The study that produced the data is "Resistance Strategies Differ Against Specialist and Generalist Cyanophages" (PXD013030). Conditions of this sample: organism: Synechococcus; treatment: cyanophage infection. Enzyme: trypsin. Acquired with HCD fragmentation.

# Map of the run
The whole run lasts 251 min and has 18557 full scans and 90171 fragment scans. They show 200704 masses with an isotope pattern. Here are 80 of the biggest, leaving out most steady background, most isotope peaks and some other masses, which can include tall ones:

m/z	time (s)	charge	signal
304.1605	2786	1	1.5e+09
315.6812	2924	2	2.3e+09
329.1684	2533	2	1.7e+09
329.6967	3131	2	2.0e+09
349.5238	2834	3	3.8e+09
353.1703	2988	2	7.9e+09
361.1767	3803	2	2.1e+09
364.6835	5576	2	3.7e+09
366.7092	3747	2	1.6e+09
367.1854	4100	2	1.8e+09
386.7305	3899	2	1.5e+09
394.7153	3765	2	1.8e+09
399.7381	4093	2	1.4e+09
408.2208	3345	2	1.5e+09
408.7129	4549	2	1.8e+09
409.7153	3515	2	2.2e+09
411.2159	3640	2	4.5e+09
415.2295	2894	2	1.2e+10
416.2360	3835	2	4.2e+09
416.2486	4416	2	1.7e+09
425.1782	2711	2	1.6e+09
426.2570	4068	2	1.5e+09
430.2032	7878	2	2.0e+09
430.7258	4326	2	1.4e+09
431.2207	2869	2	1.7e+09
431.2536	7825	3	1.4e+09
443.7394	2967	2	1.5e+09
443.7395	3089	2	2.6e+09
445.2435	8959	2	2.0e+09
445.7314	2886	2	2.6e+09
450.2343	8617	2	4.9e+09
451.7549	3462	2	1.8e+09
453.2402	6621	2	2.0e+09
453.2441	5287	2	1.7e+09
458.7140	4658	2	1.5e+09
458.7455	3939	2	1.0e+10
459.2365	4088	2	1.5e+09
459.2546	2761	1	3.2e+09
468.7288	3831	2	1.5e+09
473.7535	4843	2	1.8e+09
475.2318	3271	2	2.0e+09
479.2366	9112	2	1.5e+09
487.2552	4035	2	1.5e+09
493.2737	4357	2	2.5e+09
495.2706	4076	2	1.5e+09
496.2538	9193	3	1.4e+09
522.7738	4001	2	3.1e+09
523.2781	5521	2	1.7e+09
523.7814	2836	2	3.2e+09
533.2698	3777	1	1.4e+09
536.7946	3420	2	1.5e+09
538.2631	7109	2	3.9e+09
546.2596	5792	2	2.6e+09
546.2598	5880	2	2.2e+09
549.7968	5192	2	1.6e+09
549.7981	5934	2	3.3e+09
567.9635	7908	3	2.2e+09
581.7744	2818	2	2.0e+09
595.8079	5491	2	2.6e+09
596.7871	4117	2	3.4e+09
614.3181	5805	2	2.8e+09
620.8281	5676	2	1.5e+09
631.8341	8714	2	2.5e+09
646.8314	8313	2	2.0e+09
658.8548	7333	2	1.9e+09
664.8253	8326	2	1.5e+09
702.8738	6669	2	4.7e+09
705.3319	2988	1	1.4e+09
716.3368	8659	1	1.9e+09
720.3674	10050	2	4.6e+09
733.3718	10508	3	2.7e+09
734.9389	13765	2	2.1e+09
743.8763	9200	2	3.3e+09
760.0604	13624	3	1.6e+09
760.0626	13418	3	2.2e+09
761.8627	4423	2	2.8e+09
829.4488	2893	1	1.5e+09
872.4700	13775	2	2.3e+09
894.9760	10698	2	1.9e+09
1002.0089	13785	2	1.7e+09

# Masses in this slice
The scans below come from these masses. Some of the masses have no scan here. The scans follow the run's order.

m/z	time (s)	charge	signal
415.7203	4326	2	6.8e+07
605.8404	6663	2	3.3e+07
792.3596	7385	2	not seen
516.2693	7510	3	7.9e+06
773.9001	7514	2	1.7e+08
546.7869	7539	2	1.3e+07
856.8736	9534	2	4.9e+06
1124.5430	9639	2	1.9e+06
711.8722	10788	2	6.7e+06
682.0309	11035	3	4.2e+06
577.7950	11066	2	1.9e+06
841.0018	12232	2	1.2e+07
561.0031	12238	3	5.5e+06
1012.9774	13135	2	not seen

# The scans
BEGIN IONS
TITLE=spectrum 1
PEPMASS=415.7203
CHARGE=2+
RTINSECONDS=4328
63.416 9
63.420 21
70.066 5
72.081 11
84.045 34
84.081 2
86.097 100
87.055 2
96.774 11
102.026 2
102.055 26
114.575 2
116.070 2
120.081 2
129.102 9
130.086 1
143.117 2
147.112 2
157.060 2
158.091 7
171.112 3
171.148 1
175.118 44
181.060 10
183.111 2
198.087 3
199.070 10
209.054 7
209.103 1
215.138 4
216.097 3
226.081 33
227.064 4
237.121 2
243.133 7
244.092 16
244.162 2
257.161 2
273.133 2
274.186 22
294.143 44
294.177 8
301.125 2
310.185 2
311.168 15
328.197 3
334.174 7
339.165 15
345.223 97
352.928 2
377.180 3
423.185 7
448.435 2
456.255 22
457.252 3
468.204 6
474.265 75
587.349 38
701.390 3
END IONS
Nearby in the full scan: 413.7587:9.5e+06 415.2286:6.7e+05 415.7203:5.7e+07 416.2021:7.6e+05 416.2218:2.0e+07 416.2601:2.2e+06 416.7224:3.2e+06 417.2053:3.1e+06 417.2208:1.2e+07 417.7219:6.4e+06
Ions assigned:
175.12	y1
274.19	y2
345.22	y3
474.27	y4
587.35	y5
294.18	y5²⁺
701.39	y6
244.09	b2
158.09	y1-NH3
257.16	y2-NH3
328.20	y3-NH3
456.26	y4-H2O
226.08	b2-H2O
227.06	b2-NH3
339.17	b3-H2O
468.20	b4-H2O
102.06	a1
216.10	a2
143.12	internal-AV-CO
171.11	internal-AV
215.14	internal-LE-CO
243.13	internal-LE
72.08	imm V
84.05	imm E-H2O
86.10	imm L/I
87.06	imm N
Plausible peptides:
1) ENLEAVR: good

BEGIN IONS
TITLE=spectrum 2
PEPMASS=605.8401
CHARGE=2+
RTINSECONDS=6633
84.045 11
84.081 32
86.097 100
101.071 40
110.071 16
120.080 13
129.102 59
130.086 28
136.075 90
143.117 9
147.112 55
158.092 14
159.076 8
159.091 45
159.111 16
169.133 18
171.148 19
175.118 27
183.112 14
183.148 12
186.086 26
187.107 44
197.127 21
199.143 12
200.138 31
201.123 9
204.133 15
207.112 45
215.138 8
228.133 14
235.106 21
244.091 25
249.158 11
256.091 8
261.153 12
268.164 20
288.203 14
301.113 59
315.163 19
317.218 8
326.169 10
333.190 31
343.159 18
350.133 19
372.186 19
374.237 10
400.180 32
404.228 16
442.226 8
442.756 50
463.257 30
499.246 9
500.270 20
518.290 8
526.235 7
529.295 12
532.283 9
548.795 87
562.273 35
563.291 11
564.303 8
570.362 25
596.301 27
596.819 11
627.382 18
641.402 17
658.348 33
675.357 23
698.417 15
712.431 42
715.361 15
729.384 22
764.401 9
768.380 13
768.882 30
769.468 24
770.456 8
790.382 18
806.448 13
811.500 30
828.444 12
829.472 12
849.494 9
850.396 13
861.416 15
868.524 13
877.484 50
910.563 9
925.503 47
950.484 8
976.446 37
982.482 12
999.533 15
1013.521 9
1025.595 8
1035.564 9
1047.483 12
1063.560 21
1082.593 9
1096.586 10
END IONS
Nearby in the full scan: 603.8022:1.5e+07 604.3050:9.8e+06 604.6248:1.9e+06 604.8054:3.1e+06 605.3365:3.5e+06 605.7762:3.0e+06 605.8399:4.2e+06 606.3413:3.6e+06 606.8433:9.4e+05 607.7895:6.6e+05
Ions assigned:
147.11	y1
204.13	y2
317.22	y3
570.36	y6
641.40	y7
712.43	y8
811.50	y9
910.56	y10
1025.60	y11
186.09	b2
301.11	b3
400.18	b4
499.25	b5
129.10	y1-H2O
130.09	y1-NH3
187.11	y2-NH3
101.07	a1
158.09	a2
372.19	a4
84.08	imm K-NH3
86.10	imm L/I
Plausible peptides:
1) (+57.02)-AGDVVAAGPVLGK: fair

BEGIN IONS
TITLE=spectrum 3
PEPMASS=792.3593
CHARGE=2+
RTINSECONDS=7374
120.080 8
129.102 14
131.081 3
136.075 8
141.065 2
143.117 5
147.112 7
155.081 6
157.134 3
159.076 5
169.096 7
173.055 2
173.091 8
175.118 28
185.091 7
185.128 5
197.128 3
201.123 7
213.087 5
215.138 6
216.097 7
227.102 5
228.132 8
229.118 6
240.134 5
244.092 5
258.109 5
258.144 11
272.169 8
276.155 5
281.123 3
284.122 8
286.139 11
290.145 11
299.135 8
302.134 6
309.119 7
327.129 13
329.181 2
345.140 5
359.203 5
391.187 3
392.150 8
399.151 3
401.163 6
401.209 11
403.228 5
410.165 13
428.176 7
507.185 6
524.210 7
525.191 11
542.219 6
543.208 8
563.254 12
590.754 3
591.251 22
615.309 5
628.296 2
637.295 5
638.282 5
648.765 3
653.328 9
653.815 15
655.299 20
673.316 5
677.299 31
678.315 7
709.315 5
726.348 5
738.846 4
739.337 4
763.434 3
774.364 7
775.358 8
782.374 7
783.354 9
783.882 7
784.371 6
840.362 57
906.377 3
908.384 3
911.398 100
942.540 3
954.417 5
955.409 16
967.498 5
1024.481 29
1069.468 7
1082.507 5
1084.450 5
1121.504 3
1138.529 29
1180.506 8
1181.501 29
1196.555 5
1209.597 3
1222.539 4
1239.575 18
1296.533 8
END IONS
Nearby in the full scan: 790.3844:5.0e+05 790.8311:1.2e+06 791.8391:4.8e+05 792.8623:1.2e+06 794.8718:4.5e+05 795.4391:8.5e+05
Ions assigned:
175.12	y1
290.15	y2
403.23	y3
563.25	y4
677.30	y5
911.40	y7
1024.48	y8
1138.53	y9
1239.58	y10
244.09	b3
345.14	b4
673.32	b7
1181.50	b11
1121.50	y9-NH3
1222.54	y10-NH3
327.13	b4-H2O
428.18	b5-H2O
542.22	b6-H2O
543.21	b6-NH3
655.30	b7-H2O
159.08	a2
216.10	a3
783.35	precursor-H2O²⁺
201.12	internal-LS
228.13	internal-NL
229.12	internal-LD
329.18	internal-TNL
120.08	imm F
Plausible peptides:
1) EGGTTNLSFNC(+57.02)LDR: firm

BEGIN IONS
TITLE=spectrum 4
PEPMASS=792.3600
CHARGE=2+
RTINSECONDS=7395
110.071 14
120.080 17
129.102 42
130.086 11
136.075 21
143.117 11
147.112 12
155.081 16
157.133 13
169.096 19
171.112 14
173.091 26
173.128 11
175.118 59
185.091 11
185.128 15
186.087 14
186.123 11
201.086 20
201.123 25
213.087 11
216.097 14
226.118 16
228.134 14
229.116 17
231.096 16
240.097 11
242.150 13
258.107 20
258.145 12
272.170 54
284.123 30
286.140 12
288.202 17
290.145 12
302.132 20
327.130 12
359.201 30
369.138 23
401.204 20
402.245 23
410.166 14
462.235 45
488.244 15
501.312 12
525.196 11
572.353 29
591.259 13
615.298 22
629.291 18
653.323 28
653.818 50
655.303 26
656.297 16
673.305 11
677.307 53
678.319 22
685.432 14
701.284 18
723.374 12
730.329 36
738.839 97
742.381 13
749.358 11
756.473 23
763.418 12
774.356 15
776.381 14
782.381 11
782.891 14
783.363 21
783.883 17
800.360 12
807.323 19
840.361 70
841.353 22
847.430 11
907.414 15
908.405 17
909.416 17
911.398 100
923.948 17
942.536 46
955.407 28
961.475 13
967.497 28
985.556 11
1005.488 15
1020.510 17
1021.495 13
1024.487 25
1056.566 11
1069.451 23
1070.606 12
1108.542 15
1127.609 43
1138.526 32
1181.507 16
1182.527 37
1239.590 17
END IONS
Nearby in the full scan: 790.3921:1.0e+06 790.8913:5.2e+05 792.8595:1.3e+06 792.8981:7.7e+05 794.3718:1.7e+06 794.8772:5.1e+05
Same precursor as scan 3 and at about the same time. The peaks in common include that scan's b11, y1, y2, y5, y7, y8, y9 and y10.
Ions assigned:
175.12	y1
290.15	y2
677.31	y5
911.40	y7
1024.49	y8
1138.53	y9
1239.59	y10
673.31	b7
907.41	b9
1181.51	b11
327.13	b4-H2O
655.30	b7-H2O
656.30	b7-NH3
216.10	a3
783.36	precursor-H2O²⁺
462.24	internal-NLSF
120.08	imm F
Plausible peptides:
1) EGGTTNLSFNC(+57.02)LDR: firm

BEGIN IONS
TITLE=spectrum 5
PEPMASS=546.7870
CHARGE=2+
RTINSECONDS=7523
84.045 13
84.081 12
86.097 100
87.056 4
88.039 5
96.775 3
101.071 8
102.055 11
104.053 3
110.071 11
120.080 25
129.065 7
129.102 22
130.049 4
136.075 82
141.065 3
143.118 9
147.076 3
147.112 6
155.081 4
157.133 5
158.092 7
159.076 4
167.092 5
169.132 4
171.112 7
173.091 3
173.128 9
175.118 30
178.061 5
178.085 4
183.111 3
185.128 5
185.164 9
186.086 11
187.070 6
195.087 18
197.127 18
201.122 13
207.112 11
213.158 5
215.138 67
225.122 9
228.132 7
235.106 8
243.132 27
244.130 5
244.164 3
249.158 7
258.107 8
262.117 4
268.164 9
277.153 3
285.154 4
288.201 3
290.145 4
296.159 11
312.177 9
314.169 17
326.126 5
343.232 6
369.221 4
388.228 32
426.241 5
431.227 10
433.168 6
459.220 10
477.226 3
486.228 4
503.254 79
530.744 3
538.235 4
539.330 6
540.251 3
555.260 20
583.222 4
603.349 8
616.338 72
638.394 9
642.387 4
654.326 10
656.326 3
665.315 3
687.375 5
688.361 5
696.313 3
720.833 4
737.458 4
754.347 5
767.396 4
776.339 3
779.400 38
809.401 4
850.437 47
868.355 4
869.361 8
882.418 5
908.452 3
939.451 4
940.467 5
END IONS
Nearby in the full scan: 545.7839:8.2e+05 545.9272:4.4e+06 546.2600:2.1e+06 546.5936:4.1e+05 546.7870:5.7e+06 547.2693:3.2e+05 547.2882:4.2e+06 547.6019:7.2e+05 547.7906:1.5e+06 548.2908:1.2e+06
Ions assigned:
175.12	y1
388.23	y4
503.25	y5
616.34	y6
779.40	y7
850.44	y8
243.13	b2
314.17	b3
158.09	y1-NH3
486.23	y5-NH3
225.12	b2-H2O
296.16	b3-H2O
459.22	b4-H2O
102.06	a1
215.14	a2
157.13	internal-LA-CO
185.13	internal-LA
207.11	internal-AY-CO
235.11	internal-AY
249.16	internal-YL-CO
277.15	internal-YL
84.05	imm E-H2O
86.10	imm L/I
136.08	imm Y
Plausible peptides:
1) ELAYLN(+0.98)GGVR: firm

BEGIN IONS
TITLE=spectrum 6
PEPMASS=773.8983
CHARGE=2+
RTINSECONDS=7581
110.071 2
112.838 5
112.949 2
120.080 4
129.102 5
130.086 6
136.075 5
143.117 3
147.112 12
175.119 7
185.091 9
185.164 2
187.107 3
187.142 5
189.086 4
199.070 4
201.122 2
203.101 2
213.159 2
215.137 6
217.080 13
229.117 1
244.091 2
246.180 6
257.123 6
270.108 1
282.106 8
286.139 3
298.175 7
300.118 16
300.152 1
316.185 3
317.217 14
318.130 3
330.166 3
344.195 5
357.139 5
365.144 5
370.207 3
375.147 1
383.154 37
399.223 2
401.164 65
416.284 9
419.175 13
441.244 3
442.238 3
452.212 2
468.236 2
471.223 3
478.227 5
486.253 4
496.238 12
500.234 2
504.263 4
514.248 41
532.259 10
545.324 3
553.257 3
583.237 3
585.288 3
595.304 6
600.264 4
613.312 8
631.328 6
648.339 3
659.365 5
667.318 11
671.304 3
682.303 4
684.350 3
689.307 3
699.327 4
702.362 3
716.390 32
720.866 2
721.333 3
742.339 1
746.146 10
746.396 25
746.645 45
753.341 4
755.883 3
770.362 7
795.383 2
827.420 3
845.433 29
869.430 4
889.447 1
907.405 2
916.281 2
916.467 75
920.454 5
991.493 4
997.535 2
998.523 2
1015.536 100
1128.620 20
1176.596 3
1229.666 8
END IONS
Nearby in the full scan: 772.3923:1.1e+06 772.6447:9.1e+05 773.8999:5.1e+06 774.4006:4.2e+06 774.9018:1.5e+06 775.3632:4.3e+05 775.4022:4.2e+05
Ions assigned:
147.11	y1
246.18	y2
317.22	y3
416.28	y4
545.32	y5
659.37	y6
716.39	y7
845.43	y8
916.47	y9
1015.54	y10
1128.62	y11
1229.67	y12
217.08	b2
318.13	b3
419.18	b4
532.26	b5
631.33	b6
702.36	b7
129.10	y1-H2O
130.09	y1-NH3
827.42	y8-H2O
199.07	b2-H2O
300.12	b3-H2O
401.16	b4-H2O
514.25	b5-H2O
613.31	b6-H2O
684.35	b7-H2O
189.09	a2
504.26	a5
185.09	internal-TT-H2O
185.16	internal-IV-CO
187.14	internal-TI-CO
201.12	internal-EV-CO
203.10	internal-TT
213.16	internal-IV
215.14	internal-TI
229.12	internal-EV
244.09	internal-NE
298.18	internal-TTI-H2O
300.15	internal-VAE
316.19	internal-TTI
399.22	internal-EVAV
Plausible peptides:
1) DTTTIVAEGNEVAVK: firm

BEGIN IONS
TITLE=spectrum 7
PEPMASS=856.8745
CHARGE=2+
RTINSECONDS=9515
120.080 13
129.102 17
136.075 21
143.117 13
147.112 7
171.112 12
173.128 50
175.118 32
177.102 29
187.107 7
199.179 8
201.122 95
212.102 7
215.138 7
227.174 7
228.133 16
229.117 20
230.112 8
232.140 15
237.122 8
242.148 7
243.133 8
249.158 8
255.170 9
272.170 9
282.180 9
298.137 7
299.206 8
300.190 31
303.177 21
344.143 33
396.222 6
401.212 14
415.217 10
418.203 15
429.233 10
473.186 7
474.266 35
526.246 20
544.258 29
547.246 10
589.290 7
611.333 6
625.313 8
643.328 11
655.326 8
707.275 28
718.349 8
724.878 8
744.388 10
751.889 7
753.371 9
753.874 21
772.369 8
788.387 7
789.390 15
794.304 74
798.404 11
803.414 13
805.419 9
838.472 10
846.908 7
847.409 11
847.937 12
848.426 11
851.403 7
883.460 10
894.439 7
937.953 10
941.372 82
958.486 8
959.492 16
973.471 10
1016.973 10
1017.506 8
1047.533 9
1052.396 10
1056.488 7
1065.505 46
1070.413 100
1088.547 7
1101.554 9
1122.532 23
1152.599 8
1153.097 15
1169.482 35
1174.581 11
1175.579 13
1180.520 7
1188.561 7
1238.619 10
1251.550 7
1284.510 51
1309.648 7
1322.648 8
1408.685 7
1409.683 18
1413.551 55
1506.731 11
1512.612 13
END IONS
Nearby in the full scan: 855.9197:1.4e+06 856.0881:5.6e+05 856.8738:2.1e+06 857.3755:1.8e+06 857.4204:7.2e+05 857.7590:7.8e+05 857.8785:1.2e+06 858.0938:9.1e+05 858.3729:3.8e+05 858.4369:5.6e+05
Ions assigned:
175.12	y1
232.14	y2
303.18	y3
418.20	y4
547.25	y5
707.28	y6
794.30	y7
941.37	y8
1070.41	y9
1169.48	y10
1284.51	y11
1413.55	y12
1512.61	y13
201.12	b2
300.19	b3
429.23	b4
544.26	b5
643.33	b6
772.37	b7
1052.40	y9-H2O
282.18	b3-H2O
526.25	b5-H2O
625.31	b6-H2O
173.13	a2
229.12	internal-VE
344.14	internal-VED
473.19	internal-EDVE
120.08	imm F
Plausible peptides:
1) SLVEDVEFSC(+57.02)EDAGR: firm

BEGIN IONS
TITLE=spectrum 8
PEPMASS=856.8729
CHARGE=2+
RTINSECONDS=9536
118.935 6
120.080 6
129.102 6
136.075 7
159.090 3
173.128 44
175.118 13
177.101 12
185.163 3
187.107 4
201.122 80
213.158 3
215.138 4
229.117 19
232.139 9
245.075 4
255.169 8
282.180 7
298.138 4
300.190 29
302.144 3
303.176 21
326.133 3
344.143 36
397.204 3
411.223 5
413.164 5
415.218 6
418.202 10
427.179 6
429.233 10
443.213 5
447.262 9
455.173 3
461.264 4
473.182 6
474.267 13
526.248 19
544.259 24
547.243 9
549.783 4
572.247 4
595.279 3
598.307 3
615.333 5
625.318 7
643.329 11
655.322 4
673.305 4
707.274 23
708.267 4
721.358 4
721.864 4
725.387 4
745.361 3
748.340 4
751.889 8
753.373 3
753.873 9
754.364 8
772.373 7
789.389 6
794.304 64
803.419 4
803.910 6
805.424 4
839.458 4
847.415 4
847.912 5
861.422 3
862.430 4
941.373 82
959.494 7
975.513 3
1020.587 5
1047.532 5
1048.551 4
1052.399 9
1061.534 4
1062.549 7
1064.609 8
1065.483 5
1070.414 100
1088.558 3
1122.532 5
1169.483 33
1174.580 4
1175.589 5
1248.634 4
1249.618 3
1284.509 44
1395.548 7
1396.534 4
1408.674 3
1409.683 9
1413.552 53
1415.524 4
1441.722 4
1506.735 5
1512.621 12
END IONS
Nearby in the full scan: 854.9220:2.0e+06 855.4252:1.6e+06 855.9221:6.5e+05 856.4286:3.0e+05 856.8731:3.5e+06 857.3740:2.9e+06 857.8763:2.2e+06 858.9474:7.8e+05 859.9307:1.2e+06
The same precursor as scan 7 and at about the same time. Shared peaks include scan 7's y6, y7, y8, y9, y10, y11, y12 and y13.
Ions assigned:
175.12	y1
232.14	y2
303.18	y3
418.20	y4
547.24	y5
707.27	y6
794.30	y7
941.37	y8
1070.41	y9
1169.48	y10
1284.51	y11
1413.55	y12
1512.62	y13
201.12	b2
300.19	b3
429.23	b4
544.26	b5
643.33	b6
772.37	b7
1052.40	y9-H2O
1395.55	y12-H2O
1396.53	y12-NH3
282.18	b3-H2O
411.22	b4-H2O
526.25	b5-H2O
625.32	b6-H2O
754.36	b7-H2O
173.13	a2
615.33	a6
185.16	internal-LV-CO
213.16	internal-LV
229.12	internal-VE
245.08	internal-ED
326.13	internal-VED-H2O
344.14	internal-VED
443.21	internal-VEDV
473.18	internal-EDVE
120.08	imm F
Plausible peptides:
1) SLVEDVEFSC(+57.02)EDAGR: firm

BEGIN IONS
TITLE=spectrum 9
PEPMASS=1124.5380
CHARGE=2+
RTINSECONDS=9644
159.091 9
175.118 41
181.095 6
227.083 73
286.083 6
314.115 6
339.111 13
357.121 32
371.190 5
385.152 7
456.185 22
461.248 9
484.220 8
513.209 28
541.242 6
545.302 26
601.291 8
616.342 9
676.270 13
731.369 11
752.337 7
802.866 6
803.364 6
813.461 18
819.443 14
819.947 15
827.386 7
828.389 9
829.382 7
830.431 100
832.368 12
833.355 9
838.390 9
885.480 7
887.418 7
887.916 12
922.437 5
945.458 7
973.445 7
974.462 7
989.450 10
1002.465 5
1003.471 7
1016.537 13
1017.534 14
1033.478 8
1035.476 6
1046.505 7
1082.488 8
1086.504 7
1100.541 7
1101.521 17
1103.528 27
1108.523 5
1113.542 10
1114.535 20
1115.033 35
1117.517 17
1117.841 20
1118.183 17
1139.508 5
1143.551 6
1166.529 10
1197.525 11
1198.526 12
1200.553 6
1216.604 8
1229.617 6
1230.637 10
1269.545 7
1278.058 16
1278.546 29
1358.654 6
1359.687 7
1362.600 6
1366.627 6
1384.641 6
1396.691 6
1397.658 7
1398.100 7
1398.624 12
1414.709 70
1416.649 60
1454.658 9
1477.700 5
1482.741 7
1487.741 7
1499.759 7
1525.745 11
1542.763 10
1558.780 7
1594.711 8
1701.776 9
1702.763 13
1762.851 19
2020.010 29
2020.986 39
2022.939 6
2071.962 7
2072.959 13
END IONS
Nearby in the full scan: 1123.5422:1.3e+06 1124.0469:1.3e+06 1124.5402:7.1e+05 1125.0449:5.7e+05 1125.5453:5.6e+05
Ions assigned:
175.12	y1
545.30	y4
731.37	y6
830.43	y7
945.46	y8
1046.51	y9
1103.53	y10
1216.60	y11
1414.71	y13
1542.76	y14
1762.85	y16
1086.50	y10-NH3
1396.69	y13-H2O
1525.75	y14-NH3
371.19	internal-ELQ
Plausible peptides:
1) MPSAVGYQPTLGTDVGELQER: good

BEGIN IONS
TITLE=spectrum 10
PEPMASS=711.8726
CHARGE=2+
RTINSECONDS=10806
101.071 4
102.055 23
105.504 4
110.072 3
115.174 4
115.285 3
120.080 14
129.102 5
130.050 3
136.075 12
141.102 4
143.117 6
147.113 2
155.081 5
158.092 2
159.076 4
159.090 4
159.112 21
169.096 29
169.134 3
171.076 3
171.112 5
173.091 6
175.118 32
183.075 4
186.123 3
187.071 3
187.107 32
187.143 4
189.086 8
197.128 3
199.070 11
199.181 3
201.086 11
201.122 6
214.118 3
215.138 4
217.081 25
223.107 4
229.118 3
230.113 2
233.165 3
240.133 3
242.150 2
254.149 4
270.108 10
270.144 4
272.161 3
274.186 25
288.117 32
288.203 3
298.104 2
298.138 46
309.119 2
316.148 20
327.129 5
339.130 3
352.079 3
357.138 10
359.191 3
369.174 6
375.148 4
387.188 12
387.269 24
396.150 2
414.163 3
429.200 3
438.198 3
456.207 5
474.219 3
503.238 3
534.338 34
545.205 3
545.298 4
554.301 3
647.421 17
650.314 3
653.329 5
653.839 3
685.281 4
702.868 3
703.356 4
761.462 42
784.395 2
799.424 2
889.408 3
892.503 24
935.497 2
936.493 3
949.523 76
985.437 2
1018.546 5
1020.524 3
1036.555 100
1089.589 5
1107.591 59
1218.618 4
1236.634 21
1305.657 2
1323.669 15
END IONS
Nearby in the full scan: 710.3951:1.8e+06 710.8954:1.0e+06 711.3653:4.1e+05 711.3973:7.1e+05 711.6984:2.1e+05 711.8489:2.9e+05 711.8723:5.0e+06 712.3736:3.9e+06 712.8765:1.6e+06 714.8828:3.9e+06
Ions assigned:
175.12	y1
274.19	y2
387.27	y3
534.34	y4
647.42	y5
761.46	y6
892.50	y7
949.52	y8
1036.56	y9
1107.59	y10
554.30	y10²⁺
1236.63	y11
1323.67	y12
187.11	b2
316.15	b3
387.19	b4
474.22	b5
889.41	b9
158.09	y1-NH3
1018.55	y9-H2O
1089.59	y10-H2O
545.30	y10-H2O²⁺
1218.62	y11-H2O
1305.66	y12-H2O
653.33	y12-H2O²⁺
169.10	b2-H2O
298.14	b3-H2O
369.17	b4-H2O
456.21	b5-H2O
159.11	a2
359.19	a4
702.87	precursor-H2O²⁺
703.36	precursor-NH3²⁺
159.08	internal-AS
173.09	internal-EA-CO
183.08	internal-EA-H2O
189.09	internal-SE-CO
199.07	internal-SE-H2O
201.09	internal-EA
217.08	internal-SE
270.11	internal-SEA-H2O
288.12	internal-SEA
375.15	internal-SEAS
102.06	imm E
120.08	imm F
Plausible peptides:
1) VSEASGMNLFIVR: firm

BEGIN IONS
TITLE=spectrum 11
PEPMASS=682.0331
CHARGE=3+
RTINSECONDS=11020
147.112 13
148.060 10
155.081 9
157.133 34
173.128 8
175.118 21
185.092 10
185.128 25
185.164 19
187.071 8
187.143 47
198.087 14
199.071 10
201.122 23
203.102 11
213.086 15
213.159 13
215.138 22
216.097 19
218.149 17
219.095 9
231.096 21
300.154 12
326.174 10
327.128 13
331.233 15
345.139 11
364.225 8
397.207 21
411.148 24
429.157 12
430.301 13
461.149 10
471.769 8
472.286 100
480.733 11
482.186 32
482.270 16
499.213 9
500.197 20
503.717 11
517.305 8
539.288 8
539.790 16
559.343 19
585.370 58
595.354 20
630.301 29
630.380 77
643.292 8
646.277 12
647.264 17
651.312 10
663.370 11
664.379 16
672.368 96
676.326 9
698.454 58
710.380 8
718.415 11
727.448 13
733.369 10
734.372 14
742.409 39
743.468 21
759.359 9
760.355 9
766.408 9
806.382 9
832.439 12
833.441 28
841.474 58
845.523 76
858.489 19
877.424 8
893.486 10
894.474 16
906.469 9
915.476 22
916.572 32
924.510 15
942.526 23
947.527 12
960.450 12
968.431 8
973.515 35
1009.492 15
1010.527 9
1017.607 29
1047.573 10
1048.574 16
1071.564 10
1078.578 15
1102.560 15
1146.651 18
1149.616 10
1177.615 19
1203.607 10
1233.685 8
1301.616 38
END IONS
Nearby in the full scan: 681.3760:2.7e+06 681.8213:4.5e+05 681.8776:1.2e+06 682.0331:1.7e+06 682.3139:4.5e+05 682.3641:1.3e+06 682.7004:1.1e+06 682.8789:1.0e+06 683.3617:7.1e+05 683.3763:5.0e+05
Ions assigned: no assignments
Plausible peptides: no confident match

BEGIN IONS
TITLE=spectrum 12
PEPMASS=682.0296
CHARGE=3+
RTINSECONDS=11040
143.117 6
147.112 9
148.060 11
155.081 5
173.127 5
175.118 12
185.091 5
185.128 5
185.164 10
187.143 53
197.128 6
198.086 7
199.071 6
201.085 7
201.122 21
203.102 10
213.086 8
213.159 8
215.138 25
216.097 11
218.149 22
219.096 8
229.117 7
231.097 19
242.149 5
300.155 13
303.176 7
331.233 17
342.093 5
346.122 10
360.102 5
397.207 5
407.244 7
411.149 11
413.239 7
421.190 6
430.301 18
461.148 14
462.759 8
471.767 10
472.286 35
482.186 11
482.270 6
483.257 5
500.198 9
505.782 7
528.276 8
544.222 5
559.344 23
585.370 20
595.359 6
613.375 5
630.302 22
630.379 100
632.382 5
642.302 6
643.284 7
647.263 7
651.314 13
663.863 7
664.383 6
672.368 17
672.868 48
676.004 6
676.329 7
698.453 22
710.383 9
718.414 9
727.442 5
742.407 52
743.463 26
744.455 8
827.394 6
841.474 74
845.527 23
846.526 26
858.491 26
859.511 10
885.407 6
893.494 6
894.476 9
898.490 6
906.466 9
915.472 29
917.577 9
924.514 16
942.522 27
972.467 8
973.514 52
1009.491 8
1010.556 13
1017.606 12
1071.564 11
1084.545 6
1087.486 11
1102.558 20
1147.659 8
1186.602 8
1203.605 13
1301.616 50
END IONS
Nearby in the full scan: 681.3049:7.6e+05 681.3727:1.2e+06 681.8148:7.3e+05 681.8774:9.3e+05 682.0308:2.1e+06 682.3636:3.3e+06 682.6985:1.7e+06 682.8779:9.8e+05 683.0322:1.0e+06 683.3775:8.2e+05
Ions assigned: no assignments
Plausible peptides: no reliable match

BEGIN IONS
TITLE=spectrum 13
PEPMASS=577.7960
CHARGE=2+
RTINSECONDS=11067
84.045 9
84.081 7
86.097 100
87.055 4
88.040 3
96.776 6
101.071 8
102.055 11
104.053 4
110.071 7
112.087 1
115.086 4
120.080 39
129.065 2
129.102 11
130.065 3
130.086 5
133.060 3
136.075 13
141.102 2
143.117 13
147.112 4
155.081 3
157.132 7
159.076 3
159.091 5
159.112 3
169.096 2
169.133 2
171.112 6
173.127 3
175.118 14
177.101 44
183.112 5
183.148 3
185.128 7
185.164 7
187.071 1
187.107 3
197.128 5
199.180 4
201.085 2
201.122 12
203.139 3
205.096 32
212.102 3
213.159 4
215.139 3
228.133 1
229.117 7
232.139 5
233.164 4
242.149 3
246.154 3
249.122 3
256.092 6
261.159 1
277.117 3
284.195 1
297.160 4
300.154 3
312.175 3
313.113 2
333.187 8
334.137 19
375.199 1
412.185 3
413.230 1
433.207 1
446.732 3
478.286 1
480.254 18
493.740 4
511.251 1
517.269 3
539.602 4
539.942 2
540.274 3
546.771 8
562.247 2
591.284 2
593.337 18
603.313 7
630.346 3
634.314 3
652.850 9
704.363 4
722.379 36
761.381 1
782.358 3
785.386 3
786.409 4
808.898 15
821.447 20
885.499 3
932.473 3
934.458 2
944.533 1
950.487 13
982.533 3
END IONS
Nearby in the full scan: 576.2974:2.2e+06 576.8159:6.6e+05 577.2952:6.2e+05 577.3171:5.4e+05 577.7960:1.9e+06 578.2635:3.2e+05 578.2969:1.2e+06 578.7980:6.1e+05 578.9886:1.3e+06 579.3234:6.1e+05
Ions assigned:
175.12	y1
232.14	y2
333.19	y3
480.25	y4
593.34	y5
722.38	y6
821.45	y7
950.49	y8
205.10	b2
334.14	b3
433.21	b4
562.25	b5
704.36	y6-H2O
932.47	y8-H2O
540.27	y9-H2O²⁺
177.10	a2
159.08	internal-TG
201.12	internal-EV-CO
229.12	internal-EV
233.16	internal-LF-CO
249.12	internal-FT
261.16	internal-LF
277.12	internal-FE
84.05	imm E-H2O
86.10	imm L/I
102.06	imm E
112.09	imm R-NH3
120.08	imm F
Plausible peptides:
1) GFEVELFTGR: firm

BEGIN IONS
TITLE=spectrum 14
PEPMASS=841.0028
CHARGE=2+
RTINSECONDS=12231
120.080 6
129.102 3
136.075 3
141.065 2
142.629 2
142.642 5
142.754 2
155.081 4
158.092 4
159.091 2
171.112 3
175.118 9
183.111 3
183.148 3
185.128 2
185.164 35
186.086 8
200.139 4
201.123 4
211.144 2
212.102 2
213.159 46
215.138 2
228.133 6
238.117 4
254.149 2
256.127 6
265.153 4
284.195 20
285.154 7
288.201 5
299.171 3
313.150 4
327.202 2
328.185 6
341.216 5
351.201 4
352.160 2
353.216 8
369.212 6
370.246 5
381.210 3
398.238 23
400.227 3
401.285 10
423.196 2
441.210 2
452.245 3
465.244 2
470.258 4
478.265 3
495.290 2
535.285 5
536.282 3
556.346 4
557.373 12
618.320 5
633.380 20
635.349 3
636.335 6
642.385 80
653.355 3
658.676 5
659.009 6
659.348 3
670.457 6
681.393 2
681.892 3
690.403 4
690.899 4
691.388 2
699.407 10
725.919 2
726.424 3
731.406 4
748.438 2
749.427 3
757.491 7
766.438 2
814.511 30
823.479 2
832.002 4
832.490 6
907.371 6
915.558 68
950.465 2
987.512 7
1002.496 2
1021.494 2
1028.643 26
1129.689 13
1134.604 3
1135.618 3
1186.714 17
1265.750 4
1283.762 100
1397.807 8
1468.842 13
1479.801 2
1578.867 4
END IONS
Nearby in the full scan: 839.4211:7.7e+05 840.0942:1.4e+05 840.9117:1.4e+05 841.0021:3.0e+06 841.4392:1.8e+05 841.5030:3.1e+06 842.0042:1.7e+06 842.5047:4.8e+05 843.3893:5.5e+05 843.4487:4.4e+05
Ions assigned:
175.12	y1
288.20	y2
401.29	y3
557.37	y5
670.46	y6
757.49	y7
814.51	y8
915.56	y9
1028.64	y10
1129.69	y11
1186.71	y12
1283.76	y13
642.39	y13²⁺
1397.81	y14
699.41	y14²⁺
1468.84	y15
213.16	b2
284.20	b3
398.24	b4
495.29	b5
653.36	b7
766.44	b8
158.09	y1-NH3
556.35	y11-H2O²⁺
1265.75	y13-H2O
633.38	y13-H2O²⁺
690.40	y14-H2O²⁺
690.90	y14-NH3²⁺
725.92	y15-H2O²⁺
381.21	b4-NH3
478.27	b5-NH3
535.29	b6-NH3
635.35	b7-H2O
636.34	b7-NH3
748.44	b8-H2O
185.16	a2
370.25	a4
832.00	precursor-H2O²⁺
832.49	precursor-NH3²⁺
155.08	internal-PG
171.11	internal-VA
183.11	internal-SI-H2O
186.09	internal-AN
201.12	internal-SI
212.10	internal-NP
215.14	internal-TI
238.12	internal-PGT-H2O
256.13	internal-PGT
285.15	internal-VAN
369.21	internal-PGTI
470.26	internal-PGTIT
726.42	y15-H2O²⁺ isotope
Plausible peptides:
1) IVANPGTITGSIGVILR: firm

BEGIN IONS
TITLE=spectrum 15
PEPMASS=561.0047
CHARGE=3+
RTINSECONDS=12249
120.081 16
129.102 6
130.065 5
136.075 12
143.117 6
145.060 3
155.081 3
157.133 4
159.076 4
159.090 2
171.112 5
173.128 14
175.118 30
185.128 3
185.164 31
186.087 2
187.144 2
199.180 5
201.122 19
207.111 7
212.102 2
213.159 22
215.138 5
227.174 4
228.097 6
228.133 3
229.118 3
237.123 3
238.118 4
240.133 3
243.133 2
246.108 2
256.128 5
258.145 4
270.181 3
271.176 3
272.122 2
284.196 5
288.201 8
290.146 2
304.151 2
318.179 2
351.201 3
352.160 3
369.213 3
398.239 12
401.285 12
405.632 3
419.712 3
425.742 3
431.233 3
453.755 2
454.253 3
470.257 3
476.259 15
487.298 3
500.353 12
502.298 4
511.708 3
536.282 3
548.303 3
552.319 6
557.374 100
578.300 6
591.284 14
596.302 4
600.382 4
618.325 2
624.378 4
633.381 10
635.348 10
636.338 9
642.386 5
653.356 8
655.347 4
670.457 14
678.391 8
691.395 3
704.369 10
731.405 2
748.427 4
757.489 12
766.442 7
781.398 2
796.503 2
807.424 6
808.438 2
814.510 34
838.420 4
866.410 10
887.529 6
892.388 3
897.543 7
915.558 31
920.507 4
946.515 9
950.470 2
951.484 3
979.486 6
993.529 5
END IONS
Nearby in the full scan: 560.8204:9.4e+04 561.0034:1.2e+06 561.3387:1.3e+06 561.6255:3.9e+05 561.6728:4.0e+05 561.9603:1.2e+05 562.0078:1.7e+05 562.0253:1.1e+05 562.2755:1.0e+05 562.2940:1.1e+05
Same neutral mass as scan 14, at another charge and at about the same time. The peaks in common include scan 14's y2, y3, y5, y6, y7, y8, y9 and y13²⁺.
Ions assigned:
175.12	y1
288.20	y2
401.29	y3
500.35	y4
557.37	y5
670.46	y6
757.49	y7
814.51	y8
915.56	y9
642.39	y13²⁺
213.16	b2
284.20	b3
398.24	b4
653.36	b7
766.44	b8
271.18	y2-NH3
796.50	y8-H2O
897.54	y9-H2O
633.38	y13-H2O²⁺
635.35	b7-H2O
636.34	b7-NH3
748.43	b8-H2O
993.53	b11-H2O
185.16	a2
143.12	internal-VA-CO
145.06	internal-GS
155.08	internal-PG
159.08	internal-GT
171.11	internal-VA
173.13	internal-SI-CO
186.09	internal-AN
187.14	internal-TI-CO
199.18	internal-IL-CO
201.12	internal-SI
212.10	internal-NP
215.14	internal-TI
227.17	internal-IL
228.10	internal-TGS-H2O
238.12	internal-PGT-H2O
240.13	internal-GSI-H2O
246.11	internal-TGS
256.13	internal-PGT
258.15	internal-GSI
270.18	internal-IGV
369.21	internal-PGTI
470.26	internal-PGTIT
Plausible peptides:
1) IVANPGTITGSIGVILR: firm

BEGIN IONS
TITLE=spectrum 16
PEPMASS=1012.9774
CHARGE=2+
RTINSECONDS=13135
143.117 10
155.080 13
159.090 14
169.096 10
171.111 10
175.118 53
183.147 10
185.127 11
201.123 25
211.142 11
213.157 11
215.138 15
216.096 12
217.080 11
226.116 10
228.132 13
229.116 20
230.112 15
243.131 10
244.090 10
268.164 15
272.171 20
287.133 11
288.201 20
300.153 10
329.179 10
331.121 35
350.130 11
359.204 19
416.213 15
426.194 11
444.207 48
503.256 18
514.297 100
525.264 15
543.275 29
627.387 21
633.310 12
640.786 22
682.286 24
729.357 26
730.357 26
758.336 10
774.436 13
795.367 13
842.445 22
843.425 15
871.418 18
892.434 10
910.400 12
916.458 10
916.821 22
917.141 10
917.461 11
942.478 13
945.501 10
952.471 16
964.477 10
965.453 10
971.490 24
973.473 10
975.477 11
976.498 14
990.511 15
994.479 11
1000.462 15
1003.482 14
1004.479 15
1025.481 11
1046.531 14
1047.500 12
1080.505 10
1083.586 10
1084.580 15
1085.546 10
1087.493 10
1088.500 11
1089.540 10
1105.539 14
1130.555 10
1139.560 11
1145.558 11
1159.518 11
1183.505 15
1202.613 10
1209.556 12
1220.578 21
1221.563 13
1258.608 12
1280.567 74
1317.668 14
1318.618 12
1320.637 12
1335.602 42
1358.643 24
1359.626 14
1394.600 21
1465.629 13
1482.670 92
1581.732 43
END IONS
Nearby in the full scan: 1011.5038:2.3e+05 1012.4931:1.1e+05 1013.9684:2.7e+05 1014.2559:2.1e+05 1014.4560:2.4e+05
Ions assigned:
175.12	y1
288.20	y2
514.30	y4
627.39	y5
774.44	y6
990.51	y8
1105.54	y9
1220.58	y10
1335.60	y11
1482.67	y12
1581.73	y13
217.08	b2
331.12	b4
444.21	b5
543.28	b6
1465.63	y12-NH3
426.19	b5-H2O
525.26	b6-H2O
416.21	a5
216.10	internal-TGG
228.13	internal-GGL
329.18	internal-TGGL
Plausible peptides:
1) DTGGLVFDDDSEFLPEIR: firm

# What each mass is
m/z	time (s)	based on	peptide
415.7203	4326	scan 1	ENLEAVR
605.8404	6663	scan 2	(+57.02)-AGDVVAAGPVLGK (uncertain)
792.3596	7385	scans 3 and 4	EGGTTNLSFNC(+57.02)LDR
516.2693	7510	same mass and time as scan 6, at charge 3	DTTTIVAEGNEVAVK
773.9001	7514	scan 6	DTTTIVAEGNEVAVK
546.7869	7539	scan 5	ELAYLN(+0.98)GGVR
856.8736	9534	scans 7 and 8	SLVEDVEFSC(+57.02)EDAGR
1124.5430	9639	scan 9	MPSAVGYQPTLGTDVGELQER
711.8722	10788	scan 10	VSEASGMNLFIVR
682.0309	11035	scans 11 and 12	not assigned
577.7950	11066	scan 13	GFEVELFTGR
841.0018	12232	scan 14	IVANPGTITGSIGVILR
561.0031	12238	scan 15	IVANPGTITGSIGVILR
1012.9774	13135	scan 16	DTGGLVFDDDSEFLPEIR